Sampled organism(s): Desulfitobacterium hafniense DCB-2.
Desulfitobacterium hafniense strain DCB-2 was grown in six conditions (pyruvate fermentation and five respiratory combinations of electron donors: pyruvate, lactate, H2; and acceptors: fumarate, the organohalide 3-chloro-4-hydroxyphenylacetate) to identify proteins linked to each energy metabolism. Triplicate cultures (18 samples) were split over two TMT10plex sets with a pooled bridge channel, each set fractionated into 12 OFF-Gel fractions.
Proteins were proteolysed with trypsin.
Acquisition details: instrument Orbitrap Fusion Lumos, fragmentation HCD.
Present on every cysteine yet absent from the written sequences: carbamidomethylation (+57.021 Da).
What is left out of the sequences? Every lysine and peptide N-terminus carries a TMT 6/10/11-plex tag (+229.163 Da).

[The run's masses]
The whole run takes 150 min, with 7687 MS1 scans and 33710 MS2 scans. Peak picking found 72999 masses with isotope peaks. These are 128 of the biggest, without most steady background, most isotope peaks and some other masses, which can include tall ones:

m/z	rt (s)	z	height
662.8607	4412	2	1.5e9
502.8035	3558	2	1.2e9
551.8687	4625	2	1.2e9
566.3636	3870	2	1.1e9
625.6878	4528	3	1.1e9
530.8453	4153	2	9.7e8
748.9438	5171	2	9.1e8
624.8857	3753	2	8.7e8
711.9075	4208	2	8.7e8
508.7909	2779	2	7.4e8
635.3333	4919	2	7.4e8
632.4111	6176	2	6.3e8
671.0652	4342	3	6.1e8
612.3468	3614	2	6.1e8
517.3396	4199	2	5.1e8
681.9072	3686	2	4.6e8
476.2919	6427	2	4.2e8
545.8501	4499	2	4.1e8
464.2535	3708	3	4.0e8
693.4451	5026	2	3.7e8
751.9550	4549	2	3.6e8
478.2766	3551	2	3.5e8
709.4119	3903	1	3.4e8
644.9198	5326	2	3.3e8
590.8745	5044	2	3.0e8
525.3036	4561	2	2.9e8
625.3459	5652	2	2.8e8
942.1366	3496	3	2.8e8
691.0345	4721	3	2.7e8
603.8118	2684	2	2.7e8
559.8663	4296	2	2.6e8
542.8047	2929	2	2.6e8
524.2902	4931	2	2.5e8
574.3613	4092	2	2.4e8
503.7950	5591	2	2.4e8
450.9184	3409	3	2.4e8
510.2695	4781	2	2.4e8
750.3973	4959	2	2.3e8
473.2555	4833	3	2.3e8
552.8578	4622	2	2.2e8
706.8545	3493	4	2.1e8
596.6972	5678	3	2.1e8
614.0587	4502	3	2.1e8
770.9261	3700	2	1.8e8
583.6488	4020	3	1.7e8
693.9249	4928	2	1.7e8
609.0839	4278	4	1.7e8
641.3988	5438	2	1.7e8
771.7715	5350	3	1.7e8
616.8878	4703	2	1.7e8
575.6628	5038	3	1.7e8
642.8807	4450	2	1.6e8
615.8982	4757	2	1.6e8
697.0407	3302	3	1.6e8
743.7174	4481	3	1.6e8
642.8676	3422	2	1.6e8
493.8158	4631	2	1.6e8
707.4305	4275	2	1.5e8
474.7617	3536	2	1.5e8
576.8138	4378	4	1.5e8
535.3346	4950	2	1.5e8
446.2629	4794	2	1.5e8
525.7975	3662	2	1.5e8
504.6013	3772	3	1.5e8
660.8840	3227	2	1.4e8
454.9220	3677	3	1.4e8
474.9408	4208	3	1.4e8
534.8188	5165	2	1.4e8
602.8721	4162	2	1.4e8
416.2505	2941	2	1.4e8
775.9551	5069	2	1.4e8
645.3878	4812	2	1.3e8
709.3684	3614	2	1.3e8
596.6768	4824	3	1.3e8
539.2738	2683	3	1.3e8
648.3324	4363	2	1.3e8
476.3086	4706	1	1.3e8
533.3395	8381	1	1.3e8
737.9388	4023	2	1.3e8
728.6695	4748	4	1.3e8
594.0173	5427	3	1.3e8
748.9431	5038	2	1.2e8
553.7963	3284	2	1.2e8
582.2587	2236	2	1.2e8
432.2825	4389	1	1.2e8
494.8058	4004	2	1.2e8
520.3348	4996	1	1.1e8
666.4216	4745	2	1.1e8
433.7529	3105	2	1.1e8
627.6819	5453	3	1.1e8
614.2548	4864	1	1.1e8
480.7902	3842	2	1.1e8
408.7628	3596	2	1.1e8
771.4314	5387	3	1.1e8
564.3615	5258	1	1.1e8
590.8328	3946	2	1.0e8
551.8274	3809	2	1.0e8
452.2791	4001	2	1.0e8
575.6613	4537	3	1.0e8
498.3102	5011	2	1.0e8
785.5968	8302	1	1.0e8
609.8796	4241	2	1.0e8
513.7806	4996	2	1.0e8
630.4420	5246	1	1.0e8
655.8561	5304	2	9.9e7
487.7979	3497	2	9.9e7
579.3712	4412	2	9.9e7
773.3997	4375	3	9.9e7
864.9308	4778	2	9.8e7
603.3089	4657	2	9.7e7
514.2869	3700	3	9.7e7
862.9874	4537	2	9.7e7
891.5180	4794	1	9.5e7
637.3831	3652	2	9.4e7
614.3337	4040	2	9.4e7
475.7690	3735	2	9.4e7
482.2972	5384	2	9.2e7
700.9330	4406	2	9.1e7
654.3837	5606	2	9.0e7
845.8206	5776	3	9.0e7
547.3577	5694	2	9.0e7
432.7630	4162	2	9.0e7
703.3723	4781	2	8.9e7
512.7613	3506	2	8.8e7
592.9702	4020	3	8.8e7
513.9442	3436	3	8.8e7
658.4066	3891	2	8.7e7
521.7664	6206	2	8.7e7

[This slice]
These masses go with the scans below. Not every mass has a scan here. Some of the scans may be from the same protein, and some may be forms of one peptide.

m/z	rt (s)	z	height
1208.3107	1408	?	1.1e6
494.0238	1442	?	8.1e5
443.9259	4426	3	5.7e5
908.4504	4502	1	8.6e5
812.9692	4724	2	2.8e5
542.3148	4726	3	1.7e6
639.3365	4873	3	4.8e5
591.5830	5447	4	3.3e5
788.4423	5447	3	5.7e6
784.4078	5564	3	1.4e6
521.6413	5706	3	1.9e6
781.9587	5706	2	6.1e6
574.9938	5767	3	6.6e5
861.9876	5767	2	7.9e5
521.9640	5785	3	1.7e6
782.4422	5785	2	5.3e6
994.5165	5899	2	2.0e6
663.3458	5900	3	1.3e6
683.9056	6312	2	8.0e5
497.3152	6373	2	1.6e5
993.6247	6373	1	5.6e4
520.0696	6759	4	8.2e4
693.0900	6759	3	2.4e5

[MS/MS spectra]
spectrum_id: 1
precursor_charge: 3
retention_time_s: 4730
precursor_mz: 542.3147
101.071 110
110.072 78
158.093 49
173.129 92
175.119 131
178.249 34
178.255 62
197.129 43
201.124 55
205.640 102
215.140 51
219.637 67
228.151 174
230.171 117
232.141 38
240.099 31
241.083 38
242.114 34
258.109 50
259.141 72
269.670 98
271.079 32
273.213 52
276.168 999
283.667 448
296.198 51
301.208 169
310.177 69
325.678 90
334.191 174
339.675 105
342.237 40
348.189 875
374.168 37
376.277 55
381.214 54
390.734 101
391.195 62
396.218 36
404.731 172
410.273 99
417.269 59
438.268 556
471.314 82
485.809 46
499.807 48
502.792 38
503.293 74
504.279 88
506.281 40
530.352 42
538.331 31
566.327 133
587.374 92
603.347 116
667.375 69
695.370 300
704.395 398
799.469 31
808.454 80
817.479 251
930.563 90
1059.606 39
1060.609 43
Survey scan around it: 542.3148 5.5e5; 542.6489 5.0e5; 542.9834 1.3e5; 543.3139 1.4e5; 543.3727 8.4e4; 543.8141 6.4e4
Marked peaks: 101.071 [Q immonium], 110.072 [H immonium], 158.093 [y1-NH3], 173.129 [int(TV-CO)], 175.119 [y1], 197.129 [int(LT-H2O)], 201.124 [int(TV)], 215.140 [int(LT)], 219.637 [b2(2+)], 230.171 [whole tag], 240.099 [int(QE-H2O)], 258.109 [int(QE)], 259.141 [y2-NH3], 273.213 [a1], 276.168 [y2], 283.667 [b3(2+)], 301.208 [b1], 339.675 [b4-NH3(2+)], 348.189 [b4(2+)], 374.168 [y3-NH3], 391.195 [y3], 396.218 [b5-NH3(2+)], 404.731 [b5(2+)], 410.273 [a2], 438.268 [b2], 502.792 [b7-H2O(2+)], 504.279 [y4], 538.331 [a3], 566.327 [b3], 603.347 [y5], 667.375 [a4], 695.370 [b4], 704.395 [y6], 799.469 [y7-H2O], 808.454 [b5], 817.479 [y7], 930.563 [y8], 1059.606 [y9], 1060.609 [y9 M+1]
Possible sequences: {"AHQEILTVIDTR": 0.99}
Protein: Uncharacterized protein (Dhaf_1084, B8FZS0)

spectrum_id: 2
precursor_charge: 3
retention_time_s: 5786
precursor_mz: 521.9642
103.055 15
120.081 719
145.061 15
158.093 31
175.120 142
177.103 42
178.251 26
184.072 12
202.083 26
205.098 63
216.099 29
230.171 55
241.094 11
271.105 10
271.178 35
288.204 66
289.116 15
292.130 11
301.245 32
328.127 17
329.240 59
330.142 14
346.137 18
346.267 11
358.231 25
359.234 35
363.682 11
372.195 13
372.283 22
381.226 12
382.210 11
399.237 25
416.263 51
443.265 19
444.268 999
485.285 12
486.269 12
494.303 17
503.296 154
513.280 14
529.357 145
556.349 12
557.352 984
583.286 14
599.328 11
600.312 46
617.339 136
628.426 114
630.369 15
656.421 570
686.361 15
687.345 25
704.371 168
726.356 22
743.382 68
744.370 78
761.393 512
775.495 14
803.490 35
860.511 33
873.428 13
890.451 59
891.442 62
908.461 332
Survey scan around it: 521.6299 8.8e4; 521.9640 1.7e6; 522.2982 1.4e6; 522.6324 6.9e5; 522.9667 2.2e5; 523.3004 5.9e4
Marked peaks: 120.081 [F immonium], 145.061 [int(GS)], 158.093 [y1-NH3], 175.120 [y1], 177.103 [int(FG-CO)], 184.072 [int(SN-H2O)], 202.083 [int(SN)], 205.098 [int(FG)], 216.099 [int(SQ)], 230.171 [whole tag], 271.105 [int(SNS-H2O)], 271.178 [y2-NH3], 288.204 [y2], 289.116 [int(SNS)], 292.130 [int(FGS)], 301.245 [a1], 329.240 [b1], 330.142 [int(NSQ)], 346.137 [int(GSNS)], 372.195 [y7-H2O(2+)], 399.237 [y3-NH3], 416.263 [y3], 444.268 [b2], 485.285 [y4-H2O], 486.269 [y4-NH3], 503.296 [y4], 529.357 [a3], 557.352 [b3], 599.328 [y5-H2O], 600.312 [y5-NH3], 617.339 [y5], 628.426 [a4], 656.421 [b4], 686.361 [y6-H2O], 687.345 [y6-NH3], 704.371 [y6], 743.382 [y7-H2O], 744.370 [y7-NH3], 761.393 [y7], 775.495 [a5], 803.490 [b5], 860.511 [b6], 890.451 [y8-H2O], 891.442 [y8-NH3], 908.461 [y8]
Possible sequences: {"VDLVFGSNSQLR": 0.99}
Protein: Catalase-peroxidase (katG, Q24YU1)

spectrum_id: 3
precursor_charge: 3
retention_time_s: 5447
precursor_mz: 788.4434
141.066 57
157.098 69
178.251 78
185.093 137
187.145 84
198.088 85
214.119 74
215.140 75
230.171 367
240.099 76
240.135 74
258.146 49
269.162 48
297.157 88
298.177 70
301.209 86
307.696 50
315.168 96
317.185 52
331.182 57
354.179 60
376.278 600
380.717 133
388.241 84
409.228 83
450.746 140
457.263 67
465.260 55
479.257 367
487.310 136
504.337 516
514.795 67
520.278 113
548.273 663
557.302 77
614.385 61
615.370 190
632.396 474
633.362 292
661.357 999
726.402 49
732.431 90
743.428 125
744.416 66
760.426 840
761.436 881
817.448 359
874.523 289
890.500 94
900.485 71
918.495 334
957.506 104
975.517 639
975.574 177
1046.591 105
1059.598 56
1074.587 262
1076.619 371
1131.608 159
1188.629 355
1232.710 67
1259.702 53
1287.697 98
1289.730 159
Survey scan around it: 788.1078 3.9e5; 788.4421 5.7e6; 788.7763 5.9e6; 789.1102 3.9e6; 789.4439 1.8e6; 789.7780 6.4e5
Marked peaks: 157.098 [int(VG)], 187.145 [int(TL-CO)], 214.119 [int(GVG)], 215.140 [int(TL)], 230.171 [whole tag], 240.135 [int(VGT-H2O)], 258.146 [int(VGT)], 301.209 [b1], 315.168 [int(VGTG)], 376.278 [y1], 388.241 [b2], 487.310 [y2-NH3], 504.337 [y2], 520.278 [a3], 548.273 [b3], 614.385 [y3-H2O], 615.370 [y3-NH3], 632.396 [y3], 633.362 [a4], 661.357 [b4], 732.431 [a5], 743.428 [y4-H2O], 744.416 [y4-NH3], 760.426 [b5], 761.436 [y4], 817.448 [b6], 874.523 [y5], 890.500 [a7], 900.485 [b7-H2O], 918.495 [b7], 957.506 [b8-H2O], 975.517 [b8], 975.574 [y6], 1046.591 [a9], 1059.598 [y7-NH3], 1074.587 [b9], 1076.619 [y7], 1131.608 [b10], 1188.629 [b11], 1232.710 [y9], 1259.702 [a12], 1287.697 [b12], 1289.730 [y10]
Possible sequences: {"ASCIVGTGVGGVTTLEQQK": 0.99}
Protein: 3-oxoacyl-[acyl-carrier-protein] synthase 2 (Dhaf_3814, B8FRS0)

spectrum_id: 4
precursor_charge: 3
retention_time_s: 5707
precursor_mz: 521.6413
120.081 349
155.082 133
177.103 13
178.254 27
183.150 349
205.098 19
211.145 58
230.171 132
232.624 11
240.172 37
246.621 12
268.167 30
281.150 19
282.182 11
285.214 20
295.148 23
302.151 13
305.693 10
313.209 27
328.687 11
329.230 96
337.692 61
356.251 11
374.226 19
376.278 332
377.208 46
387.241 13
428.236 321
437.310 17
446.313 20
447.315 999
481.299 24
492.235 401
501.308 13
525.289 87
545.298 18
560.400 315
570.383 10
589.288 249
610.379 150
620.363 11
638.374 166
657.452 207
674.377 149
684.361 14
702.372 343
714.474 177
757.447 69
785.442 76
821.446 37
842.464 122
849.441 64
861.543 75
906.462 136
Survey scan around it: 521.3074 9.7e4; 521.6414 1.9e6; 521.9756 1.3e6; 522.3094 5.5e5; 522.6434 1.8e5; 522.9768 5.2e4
Marked peaks: 120.081 [F immonium], 155.082 [int(GP)], 177.103 [int(FG-CO)], 183.150 [int(PI-CO)], 205.098 [int(FG)], 211.145 [int(PI)], 230.171 [whole tag], 268.167 [int(GPI)], 282.182 [int(PIA)], 302.151 [int(FGP)], 329.230 [y4(2+)], 376.278 [y1], 377.208 [b1], 428.236 [b2-CH4SO], 447.315 [y2], 492.235 [b2], 525.289 [b3-CH4SO], 560.400 [y3], 589.288 [b3], 638.374 [b4-CH4SO], 657.452 [y4], 674.377 [a4], 684.361 [b4-H2O], 702.372 [b4], 714.474 [y5], 785.442 [b5-CH4SO], 821.446 [a5], 842.464 [b6-CH4SO], 849.441 [b5], 861.543 [y6], 906.462 [b6]
Possible sequences: {"M(ox)DPIFGPIAK": 0.99}
Protein: Catalase-peroxidase (katG, Q24YU1)

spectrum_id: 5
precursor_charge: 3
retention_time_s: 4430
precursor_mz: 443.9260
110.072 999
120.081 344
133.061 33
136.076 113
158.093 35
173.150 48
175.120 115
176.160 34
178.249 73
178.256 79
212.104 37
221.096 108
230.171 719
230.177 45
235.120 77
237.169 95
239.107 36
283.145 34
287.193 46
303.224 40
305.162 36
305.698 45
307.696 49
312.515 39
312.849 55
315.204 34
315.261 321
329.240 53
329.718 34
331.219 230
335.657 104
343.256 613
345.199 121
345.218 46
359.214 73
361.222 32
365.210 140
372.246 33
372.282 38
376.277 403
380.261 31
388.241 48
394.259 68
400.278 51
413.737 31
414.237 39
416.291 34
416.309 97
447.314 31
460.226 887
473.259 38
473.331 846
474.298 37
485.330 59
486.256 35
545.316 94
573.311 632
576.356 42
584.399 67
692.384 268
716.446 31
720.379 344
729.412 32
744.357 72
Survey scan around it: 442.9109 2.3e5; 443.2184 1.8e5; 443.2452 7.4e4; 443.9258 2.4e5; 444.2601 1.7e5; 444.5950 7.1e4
Marked peaks: 110.072 [H immonium], 120.081 [F immonium], 230.171 [whole tag], 235.120 [int(HP)], 237.169 [y2(2+)], 305.698 [y3(2+)], 345.199 [b1], 376.277 [y1], 460.226 [b2], 473.331 [y2], 545.316 [a3], 573.311 [b3], 692.384 [a4], 720.379 [b4]
Possible sequences: {"DDLFHPK": 0.98}
Protein: Type I phosphodiesterase/nucleotide pyrophosphatase (Dhaf_0625, B8FV45)

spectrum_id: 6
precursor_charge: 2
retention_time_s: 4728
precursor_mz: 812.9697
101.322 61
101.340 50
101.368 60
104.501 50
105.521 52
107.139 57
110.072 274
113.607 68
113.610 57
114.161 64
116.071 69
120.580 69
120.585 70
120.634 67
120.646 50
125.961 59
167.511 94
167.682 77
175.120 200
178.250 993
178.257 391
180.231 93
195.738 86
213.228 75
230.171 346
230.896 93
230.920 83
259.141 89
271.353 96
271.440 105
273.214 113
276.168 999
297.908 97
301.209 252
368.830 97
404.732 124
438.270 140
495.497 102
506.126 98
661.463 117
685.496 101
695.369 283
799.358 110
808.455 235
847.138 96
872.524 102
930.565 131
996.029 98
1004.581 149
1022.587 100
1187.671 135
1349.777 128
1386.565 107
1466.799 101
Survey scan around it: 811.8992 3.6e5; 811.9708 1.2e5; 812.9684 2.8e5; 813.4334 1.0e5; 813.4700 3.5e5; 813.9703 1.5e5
The same neutral mass as scan 1, at another charge and at about the same time. The peaks in common include that scan's b1, b2, b4, b5, y1, y2 and y8.
Marked peaks: 110.072 [H immonium], 175.120 [y1], 230.171 [whole tag], 259.141 [y2-NH3], 273.214 [a1], 276.168 [y2], 301.209 [b1], 438.270 [b2], 695.369 [b4], 808.455 [b5], 930.565 [y8], 1004.581 [b7-H2O], 1022.587 [b7], 1187.671 [y10], 1349.777 [b10]
Possible sequences: {"AHQEILTVIDTR": 0.99}
Protein: Uncharacterized protein (Dhaf_1084, B8FZS0)

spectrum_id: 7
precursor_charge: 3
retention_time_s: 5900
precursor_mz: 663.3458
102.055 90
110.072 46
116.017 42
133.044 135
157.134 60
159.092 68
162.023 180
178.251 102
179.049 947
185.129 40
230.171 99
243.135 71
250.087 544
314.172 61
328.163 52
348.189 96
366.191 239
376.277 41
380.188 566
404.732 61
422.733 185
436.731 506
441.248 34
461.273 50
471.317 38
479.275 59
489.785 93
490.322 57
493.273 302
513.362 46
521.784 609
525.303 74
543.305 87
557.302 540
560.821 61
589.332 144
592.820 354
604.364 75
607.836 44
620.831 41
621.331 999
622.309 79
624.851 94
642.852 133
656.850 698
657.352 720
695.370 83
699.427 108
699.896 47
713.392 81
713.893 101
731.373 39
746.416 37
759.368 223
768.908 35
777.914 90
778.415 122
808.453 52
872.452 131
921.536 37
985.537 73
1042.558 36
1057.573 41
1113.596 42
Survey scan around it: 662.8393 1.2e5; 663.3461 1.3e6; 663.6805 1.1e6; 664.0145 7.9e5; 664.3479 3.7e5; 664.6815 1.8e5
Marked peaks: 102.055 [E immonium], 110.072 [H immonium], 133.044 [C(cam) immonium], 157.134 [int(AI-CO)], 179.049 [y1], 185.129 [int(AI)], 230.171 [whole tag], 243.135 [int(IE)], 250.087 [y2], 314.172 [int(AIE)], 380.188 [b5(2+)], 436.731 [b6(2+)], 493.273 [b7(2+)], 521.784 [b8(2+)], 557.302 [b9(2+)], 592.820 [b10(2+)], 621.331 [b11(2+)], 622.309 [b4], 656.850 [b12(2+)], 657.352 [b12(2+) M+1], 695.370 [b5-CH4SO], 713.392 [b13(2+)], 713.893 [b13(2+) M+1], 731.373 [a5], 759.368 [b5], 768.908 [b14-H2O(2+)], 777.914 [b14(2+)], 778.415 [b14(2+) M+1], 808.453 [b6-CH4SO], 872.452 [b6], 921.536 [b7-CH4SO], 985.537 [b7], 1042.558 [b8], 1113.596 [b9]
Possible sequences: {"SM(ox)TGHLLGAAGAIEAIAC": 0.98}
Protein: 3-oxoacyl-[acyl-carrier-protein] synthase 2 (Dhaf_3814, B8FRS0)

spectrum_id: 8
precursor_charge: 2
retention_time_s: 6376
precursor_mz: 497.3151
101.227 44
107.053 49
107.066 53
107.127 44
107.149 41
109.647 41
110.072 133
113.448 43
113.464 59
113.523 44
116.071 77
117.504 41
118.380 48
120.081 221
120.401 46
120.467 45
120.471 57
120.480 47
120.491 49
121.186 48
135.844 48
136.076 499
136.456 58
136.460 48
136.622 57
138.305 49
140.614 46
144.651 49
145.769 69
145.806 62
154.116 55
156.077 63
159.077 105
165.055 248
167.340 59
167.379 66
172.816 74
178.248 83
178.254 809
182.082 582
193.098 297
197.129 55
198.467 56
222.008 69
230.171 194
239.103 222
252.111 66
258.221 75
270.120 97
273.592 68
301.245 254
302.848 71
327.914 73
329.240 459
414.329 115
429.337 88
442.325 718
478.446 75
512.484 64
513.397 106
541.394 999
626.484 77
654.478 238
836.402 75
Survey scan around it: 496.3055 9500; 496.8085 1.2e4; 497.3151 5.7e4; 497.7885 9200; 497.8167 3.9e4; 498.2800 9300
Marked peaks: 136.076 [Y immonium], 159.077 [int(TG)], 182.082 [y1], 230.171 [whole tag], 239.103 [y2], 301.245 [a1], 329.240 [b1], 414.329 [a2], 442.325 [b2], 513.397 [a3], 541.394 [b3], 626.484 [a4], 654.478 [b4]
Possible sequences: {"VIVITGY": 0.98}
Protein: Stage 0 sporulation protein A homolog (Dhaf_0198, B8FZI3)

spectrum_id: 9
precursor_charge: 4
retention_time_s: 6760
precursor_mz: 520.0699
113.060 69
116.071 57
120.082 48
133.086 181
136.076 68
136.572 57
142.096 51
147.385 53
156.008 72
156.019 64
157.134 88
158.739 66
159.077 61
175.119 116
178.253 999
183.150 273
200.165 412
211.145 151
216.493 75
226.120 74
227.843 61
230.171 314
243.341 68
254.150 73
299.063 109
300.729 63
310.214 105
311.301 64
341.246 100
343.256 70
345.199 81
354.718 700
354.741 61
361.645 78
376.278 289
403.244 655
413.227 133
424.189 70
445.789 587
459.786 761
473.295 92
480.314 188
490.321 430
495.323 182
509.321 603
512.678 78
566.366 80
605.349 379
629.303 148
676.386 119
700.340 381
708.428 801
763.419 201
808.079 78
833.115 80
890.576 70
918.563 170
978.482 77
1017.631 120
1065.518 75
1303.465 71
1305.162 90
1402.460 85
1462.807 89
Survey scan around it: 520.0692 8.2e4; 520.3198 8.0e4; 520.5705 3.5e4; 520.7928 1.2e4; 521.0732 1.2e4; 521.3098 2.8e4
Marked peaks: 159.077 [int(SA)], 183.150 [int(PL-CO)], 211.145 [int(PL)], 230.171 [whole tag], 310.214 [int(PLV)], 343.256 [b1], 354.718 [b4(2+)], 376.278 [y1], 403.244 [b5(2+)], 459.786 [b6(2+)], 473.295 [y2-NH3], 480.314 [b2], 490.321 [y2], 509.321 [b7(2+)], 605.349 [y3], 676.386 [y4], 708.428 [b4], 763.419 [y5], 890.576 [a6], 918.563 [b6], 1017.631 [b7]
Possible sequences: {"IHLDPLVLALSADNK": 0.99}
Protein: Dihydropteroate synthase DHPS (Dhaf_3883, B8FSB1)

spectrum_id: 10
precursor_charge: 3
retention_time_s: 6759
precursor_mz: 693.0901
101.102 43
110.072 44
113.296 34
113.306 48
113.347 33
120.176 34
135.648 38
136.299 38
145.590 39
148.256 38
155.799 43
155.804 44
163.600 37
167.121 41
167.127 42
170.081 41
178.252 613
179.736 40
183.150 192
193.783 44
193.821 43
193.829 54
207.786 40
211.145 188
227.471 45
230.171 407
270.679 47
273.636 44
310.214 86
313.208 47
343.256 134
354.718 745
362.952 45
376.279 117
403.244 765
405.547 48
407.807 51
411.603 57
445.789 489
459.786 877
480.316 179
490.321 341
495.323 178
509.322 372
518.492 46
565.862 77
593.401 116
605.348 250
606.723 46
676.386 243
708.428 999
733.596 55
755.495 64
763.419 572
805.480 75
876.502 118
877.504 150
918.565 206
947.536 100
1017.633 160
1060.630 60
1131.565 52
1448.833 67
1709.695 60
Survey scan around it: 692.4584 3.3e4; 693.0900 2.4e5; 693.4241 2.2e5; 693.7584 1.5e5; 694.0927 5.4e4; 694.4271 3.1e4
Same neutral mass as scan 9, in a different charge state and at about the same time. The peaks in common include scan 9's b6(2+), b7, b7(2+), y1, y2, y3, y4 and y5.
Marked peaks: 110.072 [H immonium], 183.150 [int(PL-CO)], 211.145 [int(PL)], 230.171 [whole tag], 310.214 [int(PLV)], 343.256 [b1], 354.718 [b4(2+)], 376.279 [y1], 403.244 [b5(2+)], 459.786 [b6(2+)], 480.316 [b2], 490.321 [y2], 509.322 [b7(2+)], 565.862 [b8(2+)], 593.401 [b3], 605.348 [y3], 676.386 [y4], 708.428 [b4], 763.419 [y5], 805.480 [b5], 876.502 [y6], 918.565 [b6], 947.536 [y7], 1017.633 [b7], 1060.630 [y8]
Possible sequences: {"IHLDPLVLALSADNK": 0.99}
Protein: Dihydropteroate synthase DHPS (Dhaf_3883, B8FSB1)

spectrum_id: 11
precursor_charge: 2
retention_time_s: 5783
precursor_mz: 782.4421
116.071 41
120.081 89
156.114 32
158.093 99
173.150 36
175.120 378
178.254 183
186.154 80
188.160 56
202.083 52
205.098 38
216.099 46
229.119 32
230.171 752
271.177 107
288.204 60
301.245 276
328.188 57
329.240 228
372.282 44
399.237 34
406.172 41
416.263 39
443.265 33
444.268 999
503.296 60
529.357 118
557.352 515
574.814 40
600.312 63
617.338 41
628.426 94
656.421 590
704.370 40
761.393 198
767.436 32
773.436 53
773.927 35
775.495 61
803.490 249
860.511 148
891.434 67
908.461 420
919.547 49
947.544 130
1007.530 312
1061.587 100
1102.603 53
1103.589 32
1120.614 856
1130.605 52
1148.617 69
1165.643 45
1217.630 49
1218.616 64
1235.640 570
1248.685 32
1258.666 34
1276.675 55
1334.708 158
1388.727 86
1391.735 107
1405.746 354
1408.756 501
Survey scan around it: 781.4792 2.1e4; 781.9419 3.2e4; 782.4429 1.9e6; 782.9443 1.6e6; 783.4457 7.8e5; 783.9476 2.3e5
Same neutral mass as scan 2, at another charge and at about the same time. Recurring here: that scan's y1, y2, y3, y4, y5, y6, y7 and y8.
Marked peaks: 120.081 [F immonium], 158.093 [y1-NH3], 175.120 [y1], 202.083 [int(SN)], 205.098 [int(FG)], 216.099 [int(SQ)], 229.119 [int(DL)], 230.171 [whole tag], 271.177 [y2-NH3], 288.204 [y2], 301.245 [a1], 328.188 [int(DLV)], 329.240 [b1], 399.237 [y3-NH3], 406.172 [int(FGSN)], 416.263 [y3], 444.268 [b2], 503.296 [y4], 529.357 [a3], 557.352 [b3], 600.312 [y5-NH3], 617.338 [y5], 628.426 [a4], 656.421 [b4], 704.370 [y6], 761.393 [y7], 773.436 [prec-H2O(2+)], 773.927 [prec-NH3(2+)], 775.495 [a5], 803.490 [b5], 860.511 [b6], 891.434 [y8-NH3], 908.461 [y8], 919.547 [a7], 947.544 [b7], 1007.530 [y9], 1061.587 [b8], 1102.603 [y10-H2O], 1103.589 [y10-NH3], 1120.614 [y10], 1130.605 [b9-H2O], 1148.617 [b9], 1217.630 [y11-H2O], 1218.616 [y11-NH3], 1235.640 [y11], 1248.685 [a10], 1258.666 [b10-H2O], 1276.675 [b10]
Possible sequences: {"VDLVFGSNSQLR": 0.99}
Protein: Catalase-peroxidase (katG, Q24YU1)

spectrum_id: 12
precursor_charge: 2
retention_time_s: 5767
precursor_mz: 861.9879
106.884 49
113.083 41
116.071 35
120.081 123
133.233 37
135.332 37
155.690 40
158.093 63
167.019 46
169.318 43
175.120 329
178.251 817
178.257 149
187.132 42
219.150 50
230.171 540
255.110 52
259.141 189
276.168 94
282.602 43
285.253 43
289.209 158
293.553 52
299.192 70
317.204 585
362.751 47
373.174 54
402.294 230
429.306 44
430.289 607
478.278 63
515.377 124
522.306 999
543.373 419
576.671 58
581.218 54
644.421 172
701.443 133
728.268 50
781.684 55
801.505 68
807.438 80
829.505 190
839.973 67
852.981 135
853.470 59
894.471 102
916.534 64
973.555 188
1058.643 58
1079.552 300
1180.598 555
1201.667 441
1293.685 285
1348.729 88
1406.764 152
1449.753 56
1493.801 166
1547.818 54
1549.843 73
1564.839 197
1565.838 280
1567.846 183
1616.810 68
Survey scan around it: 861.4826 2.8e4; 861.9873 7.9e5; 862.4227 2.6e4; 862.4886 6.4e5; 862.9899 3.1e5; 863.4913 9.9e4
Marked peaks: 120.081 [F immonium], 158.093 [y1-NH3], 175.120 [y1], 230.171 [whole tag], 259.141 [y2-NH3], 276.168 [y2], 289.209 [a1], 317.204 [b1], 373.174 [int(SGID)], 402.294 [a2], 430.289 [b2], 515.377 [a3], 522.306 [y4], 543.373 [b3], 644.421 [b4], 701.443 [b5], 801.505 [a6], 807.438 [y7], 829.505 [b6], 852.981 [prec-H2O(2+)], 853.470 [prec-NH3(2+)], 894.471 [y8], 916.534 [b7], 973.555 [b8], 1079.552 [y10], 1180.598 [y11], 1201.667 [b10], 1293.685 [y12], 1348.729 [b11], 1406.764 [y13]
Possible sequences: {"SLITGQSGIDFVTR": 0.99}
Protein: 3-oxoacyl-[acyl-carrier-protein] synthase 2 (Dhaf_3814, B8FRS0)

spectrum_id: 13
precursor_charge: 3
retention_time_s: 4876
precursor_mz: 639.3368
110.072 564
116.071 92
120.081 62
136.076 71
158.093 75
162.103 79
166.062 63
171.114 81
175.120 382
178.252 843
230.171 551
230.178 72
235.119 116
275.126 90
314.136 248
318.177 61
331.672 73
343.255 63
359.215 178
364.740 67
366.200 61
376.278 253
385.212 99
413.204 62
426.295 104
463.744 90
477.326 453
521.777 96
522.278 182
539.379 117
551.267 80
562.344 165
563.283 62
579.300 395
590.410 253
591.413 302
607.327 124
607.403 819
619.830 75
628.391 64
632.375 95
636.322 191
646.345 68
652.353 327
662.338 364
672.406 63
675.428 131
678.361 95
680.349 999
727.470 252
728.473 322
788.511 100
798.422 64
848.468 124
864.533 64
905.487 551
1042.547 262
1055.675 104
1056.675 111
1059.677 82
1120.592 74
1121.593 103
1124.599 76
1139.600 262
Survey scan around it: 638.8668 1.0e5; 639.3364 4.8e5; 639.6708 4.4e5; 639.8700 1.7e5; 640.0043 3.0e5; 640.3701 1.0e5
Marked peaks: 110.072 [H immonium], 120.081 [F immonium], 136.076 [Y immonium], 158.093 [y1-NH3], 171.114 [int(GI)], 175.120 [y1], 230.171 [whole tag], 235.119 [int(PH)], 359.215 [b1], 521.777 [y10(2+)], 522.278 [b2], 563.283 [b9(2+)], 579.300 [b3], 607.327 [y5], 619.830 [b10(2+)], 646.345 [b11-H2O(2+)], 652.353 [a4], 662.338 [b4-H2O], 678.361 [y6], 680.349 [b4], 848.468 [y8], 905.487 [y9], 1042.547 [y10], 1121.593 [y11-H2O], 1139.600 [y11]
Possible sequences: {"EYGTPPHGGIAFGLDR": 0.99}
Protein: Aspartate--tRNA(Asp/Asn) ligase (aspS, B8FQR6)

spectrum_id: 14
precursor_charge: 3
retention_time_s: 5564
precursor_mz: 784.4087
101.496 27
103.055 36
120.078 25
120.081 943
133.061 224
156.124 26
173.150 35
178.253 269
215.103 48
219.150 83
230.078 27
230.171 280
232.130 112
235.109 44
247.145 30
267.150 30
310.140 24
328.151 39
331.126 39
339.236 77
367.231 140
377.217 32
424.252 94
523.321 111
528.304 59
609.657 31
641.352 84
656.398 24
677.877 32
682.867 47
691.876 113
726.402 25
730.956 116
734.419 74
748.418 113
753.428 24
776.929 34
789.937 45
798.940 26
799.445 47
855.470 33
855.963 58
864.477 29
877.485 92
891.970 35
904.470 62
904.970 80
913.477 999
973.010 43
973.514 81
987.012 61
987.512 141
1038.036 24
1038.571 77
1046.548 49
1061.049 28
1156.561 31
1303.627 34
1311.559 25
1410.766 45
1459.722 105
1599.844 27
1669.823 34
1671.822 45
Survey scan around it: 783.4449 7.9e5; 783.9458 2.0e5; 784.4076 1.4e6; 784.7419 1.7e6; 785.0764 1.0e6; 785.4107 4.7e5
Marked peaks: 120.081 [F immonium], 133.061 [y1], 215.103 [y2-NH3], 219.150 [int(VF-CO)], 230.078 [int(ND)], 230.171 [whole tag], 232.130 [y2], 247.145 [int(VF)], 310.140 [int(PET-H2O)], 328.151 [int(PET)], 331.126 [int(TND)], 339.236 [a1], 367.231 [b1], 377.217 [b5-H2O(2+)], 424.252 [b2], 523.321 [b3], 528.304 [b7(2+)], 641.352 [b9(2+)], 682.867 [b10-H2O(2+)], 691.876 [b10(2+)], 748.418 [b11(2+)], 753.428 [b5-H2O], 789.937 [b12-H2O(2+)], 798.940 [b12(2+)], 799.445 [b12(2+) M+1], 855.963 [b13(2+)], 904.470 [b14-H2O(2+)], 904.970 [b14-NH3(2+)], 913.477 [b14(2+)], 987.012 [b15(2+)], 987.512 [b15(2+) M+1], 1038.571 [b7-NH3]
Possible sequences: {"HGVFTQRPETLTNDFFVN": 0.99}
Protein: Catalase-peroxidase (katG, Q24YU1)

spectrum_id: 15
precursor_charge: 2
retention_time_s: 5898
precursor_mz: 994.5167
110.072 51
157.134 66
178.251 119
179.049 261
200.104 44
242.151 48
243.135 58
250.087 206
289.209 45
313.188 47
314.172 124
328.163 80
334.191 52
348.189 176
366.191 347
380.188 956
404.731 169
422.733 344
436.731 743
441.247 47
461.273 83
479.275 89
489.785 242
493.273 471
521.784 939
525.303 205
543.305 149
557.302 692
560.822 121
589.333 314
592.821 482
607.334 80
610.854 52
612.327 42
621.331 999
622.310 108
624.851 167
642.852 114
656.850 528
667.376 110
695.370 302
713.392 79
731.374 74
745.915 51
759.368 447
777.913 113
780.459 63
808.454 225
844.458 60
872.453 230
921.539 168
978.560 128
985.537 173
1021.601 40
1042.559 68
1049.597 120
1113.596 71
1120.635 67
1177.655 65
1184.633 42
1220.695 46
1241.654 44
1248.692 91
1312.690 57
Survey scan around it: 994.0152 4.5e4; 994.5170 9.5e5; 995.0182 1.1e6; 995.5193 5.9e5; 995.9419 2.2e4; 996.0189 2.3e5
Same neutral mass as scan 7, at another charge and at about the same time. The peaks in common include that scan's b9(2+), b10(2+), b11(2+), b12(2+), b13(2+), b14(2+), y1 and y2.
Marked peaks: 110.072 [H immonium], 179.049 [y1], 200.104 [int(GAA)], 242.151 [int(LGA)], 250.087 [y2], 289.209 [a1], 313.188 [int(LGAA)], 314.172 [int(AIE)], 557.302 [b9(2+)], 592.821 [b10(2+)], 612.327 [b11-H2O(2+)], 621.331 [b11(2+)], 622.310 [b4], 656.850 [b12(2+)], 695.370 [b5-CH4SO], 713.392 [b13(2+)], 731.374 [a5], 759.368 [b5], 777.913 [b14(2+)], 808.454 [b6-CH4SO], 844.458 [a6], 872.453 [b6], 921.539 [b7-CH4SO], 978.560 [b8-CH4SO], 985.537 [b7], 1042.559 [b8], 1049.597 [b9-CH4SO], 1113.596 [b9], 1120.635 [b10-CH4SO], 1177.655 [b11-CH4SO], 1184.633 [b10], 1241.654 [b11], 1248.692 [b12-CH4SO], 1312.690 [b12]
Possible sequences: {"SM(ox)TGHLLGAAGAIEAIAC": 0.98}
Protein: 3-oxoacyl-[acyl-carrier-protein] synthase 2 (Dhaf_3814, B8FRS0)

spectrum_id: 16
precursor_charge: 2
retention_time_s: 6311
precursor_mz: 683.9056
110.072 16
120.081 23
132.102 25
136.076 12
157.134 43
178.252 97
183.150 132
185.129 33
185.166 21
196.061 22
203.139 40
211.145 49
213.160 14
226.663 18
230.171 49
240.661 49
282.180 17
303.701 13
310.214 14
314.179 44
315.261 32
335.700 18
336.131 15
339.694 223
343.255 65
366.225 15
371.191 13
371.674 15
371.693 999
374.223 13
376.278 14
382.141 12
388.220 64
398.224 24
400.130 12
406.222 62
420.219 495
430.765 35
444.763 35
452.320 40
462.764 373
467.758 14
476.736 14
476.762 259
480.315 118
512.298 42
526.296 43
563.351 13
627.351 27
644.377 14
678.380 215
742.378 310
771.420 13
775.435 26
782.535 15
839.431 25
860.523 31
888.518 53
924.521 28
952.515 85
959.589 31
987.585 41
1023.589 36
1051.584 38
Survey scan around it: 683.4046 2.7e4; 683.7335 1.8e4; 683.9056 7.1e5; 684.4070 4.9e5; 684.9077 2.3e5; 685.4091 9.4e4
Marked peaks: 110.072 [H immonium], 132.102 [y1], 185.129 [y2-H2O], 203.139 [y2], 230.171 [whole tag], 310.214 [int(PLV)], 315.261 [a1], 343.255 [b1], 400.130 [int(HM(ox)D)], 420.219 [b5(2+)], 452.320 [a2], 467.758 [b6-H2O(2+)], 476.762 [b6(2+)], 480.315 [b2], 526.296 [b7(2+)], 563.351 [b3-CH4SO], 627.351 [b3], 678.380 [b4-CH4SO], 742.378 [b4], 775.435 [b5-CH4SO], 839.431 [b5], 888.518 [b6-CH4SO], 924.521 [a6], 952.515 [b6], 987.585 [b7-CH4SO], 1023.589 [a7], 1051.584 [b7]
Possible sequences: {"IHM(ox)DPLVIAL": 0.99}
Protein: a variant or close relative of Dihydropteroate synthase DHPS (Dhaf_3883, B8FSB1)

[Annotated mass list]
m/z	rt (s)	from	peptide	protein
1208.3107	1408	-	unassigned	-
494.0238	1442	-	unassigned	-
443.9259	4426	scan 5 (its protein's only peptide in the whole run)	DDLFHPK	Type I phosphodiesterase/nucleotide pyrophosphatase (B8FV45) (rests on one peptide)
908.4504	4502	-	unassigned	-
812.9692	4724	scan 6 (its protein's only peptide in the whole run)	AHQEILTVIDTR	Uncharacterized protein (B8FZS0) (rests on one peptide)
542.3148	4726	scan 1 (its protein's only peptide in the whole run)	AHQEILTVIDTR	Uncharacterized protein (B8FZS0) (rests on one peptide)
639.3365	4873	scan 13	EYGTPPHGGIAFGLDR	aspS
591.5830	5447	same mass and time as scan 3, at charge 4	ASCIVGTGVGGVTTLEQQK	3-oxoacyl-[acyl-carrier-protein] synthase 2 (B8FRS0)
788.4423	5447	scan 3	ASCIVGTGVGGVTTLEQQK	3-oxoacyl-[acyl-carrier-protein] synthase 2 (B8FRS0)
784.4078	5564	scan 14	HGVFTQRPETLTNDFFVN	katG
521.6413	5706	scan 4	M(ox)DPIFGPIAK	katG
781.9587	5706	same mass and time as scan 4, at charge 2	M(ox)DPIFGPIAK	katG
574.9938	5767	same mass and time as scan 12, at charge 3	SLITGQSGIDFVTR	3-oxoacyl-[acyl-carrier-protein] synthase 2 (B8FRS0)
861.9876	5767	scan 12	SLITGQSGIDFVTR	3-oxoacyl-[acyl-carrier-protein] synthase 2 (B8FRS0)
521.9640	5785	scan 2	VDLVFGSNSQLR	katG
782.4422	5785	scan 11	VDLVFGSNSQLR	katG
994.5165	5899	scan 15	SM(ox)TGHLLGAAGAIEAIAC	3-oxoacyl-[acyl-carrier-protein] synthase 2 (B8FRS0)
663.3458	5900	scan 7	SM(ox)TGHLLGAAGAIEAIAC	3-oxoacyl-[acyl-carrier-protein] synthase 2 (B8FRS0)
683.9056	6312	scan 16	IHM(ox)DPLVIAL	a variant or close relative of Dihydropteroate synthase DHPS (B8FSB1)
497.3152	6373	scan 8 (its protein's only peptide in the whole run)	VIVITGY	Stage 0 sporulation protein A homolog (B8FZI3) (rests on one peptide)
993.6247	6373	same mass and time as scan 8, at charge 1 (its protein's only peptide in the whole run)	VIVITGY	Stage 0 sporulation protein A homolog (B8FZI3) (rests on one peptide)
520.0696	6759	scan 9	IHLDPLVLALSADNK	Dihydropteroate synthase DHPS (B8FSB1)
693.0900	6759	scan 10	IHLDPLVLALSADNK	Dihydropteroate synthase DHPS (B8FSB1)

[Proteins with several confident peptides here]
- Scans 2, 4, 11 and 14: 3 peptides of Catalase-peroxidase (katG, Q24YU1). These scans cover residues 376-385, 632-649 and 684-695 of its 730 residues.
- Scans 3, 7, 12 and 15: 3 peptides of 3-oxoacyl-[acyl-carrier-protein] synthase 2 (Dhaf_3814, B8FRS0). These scans cover residues 27-40, 101-119 and 337-354 of its 412 residues.
- Scans 9, 10 and 16: 2 peptides of Dihydropteroate synthase DHPS (Dhaf_3883, B8FSB1) or of its close relatives.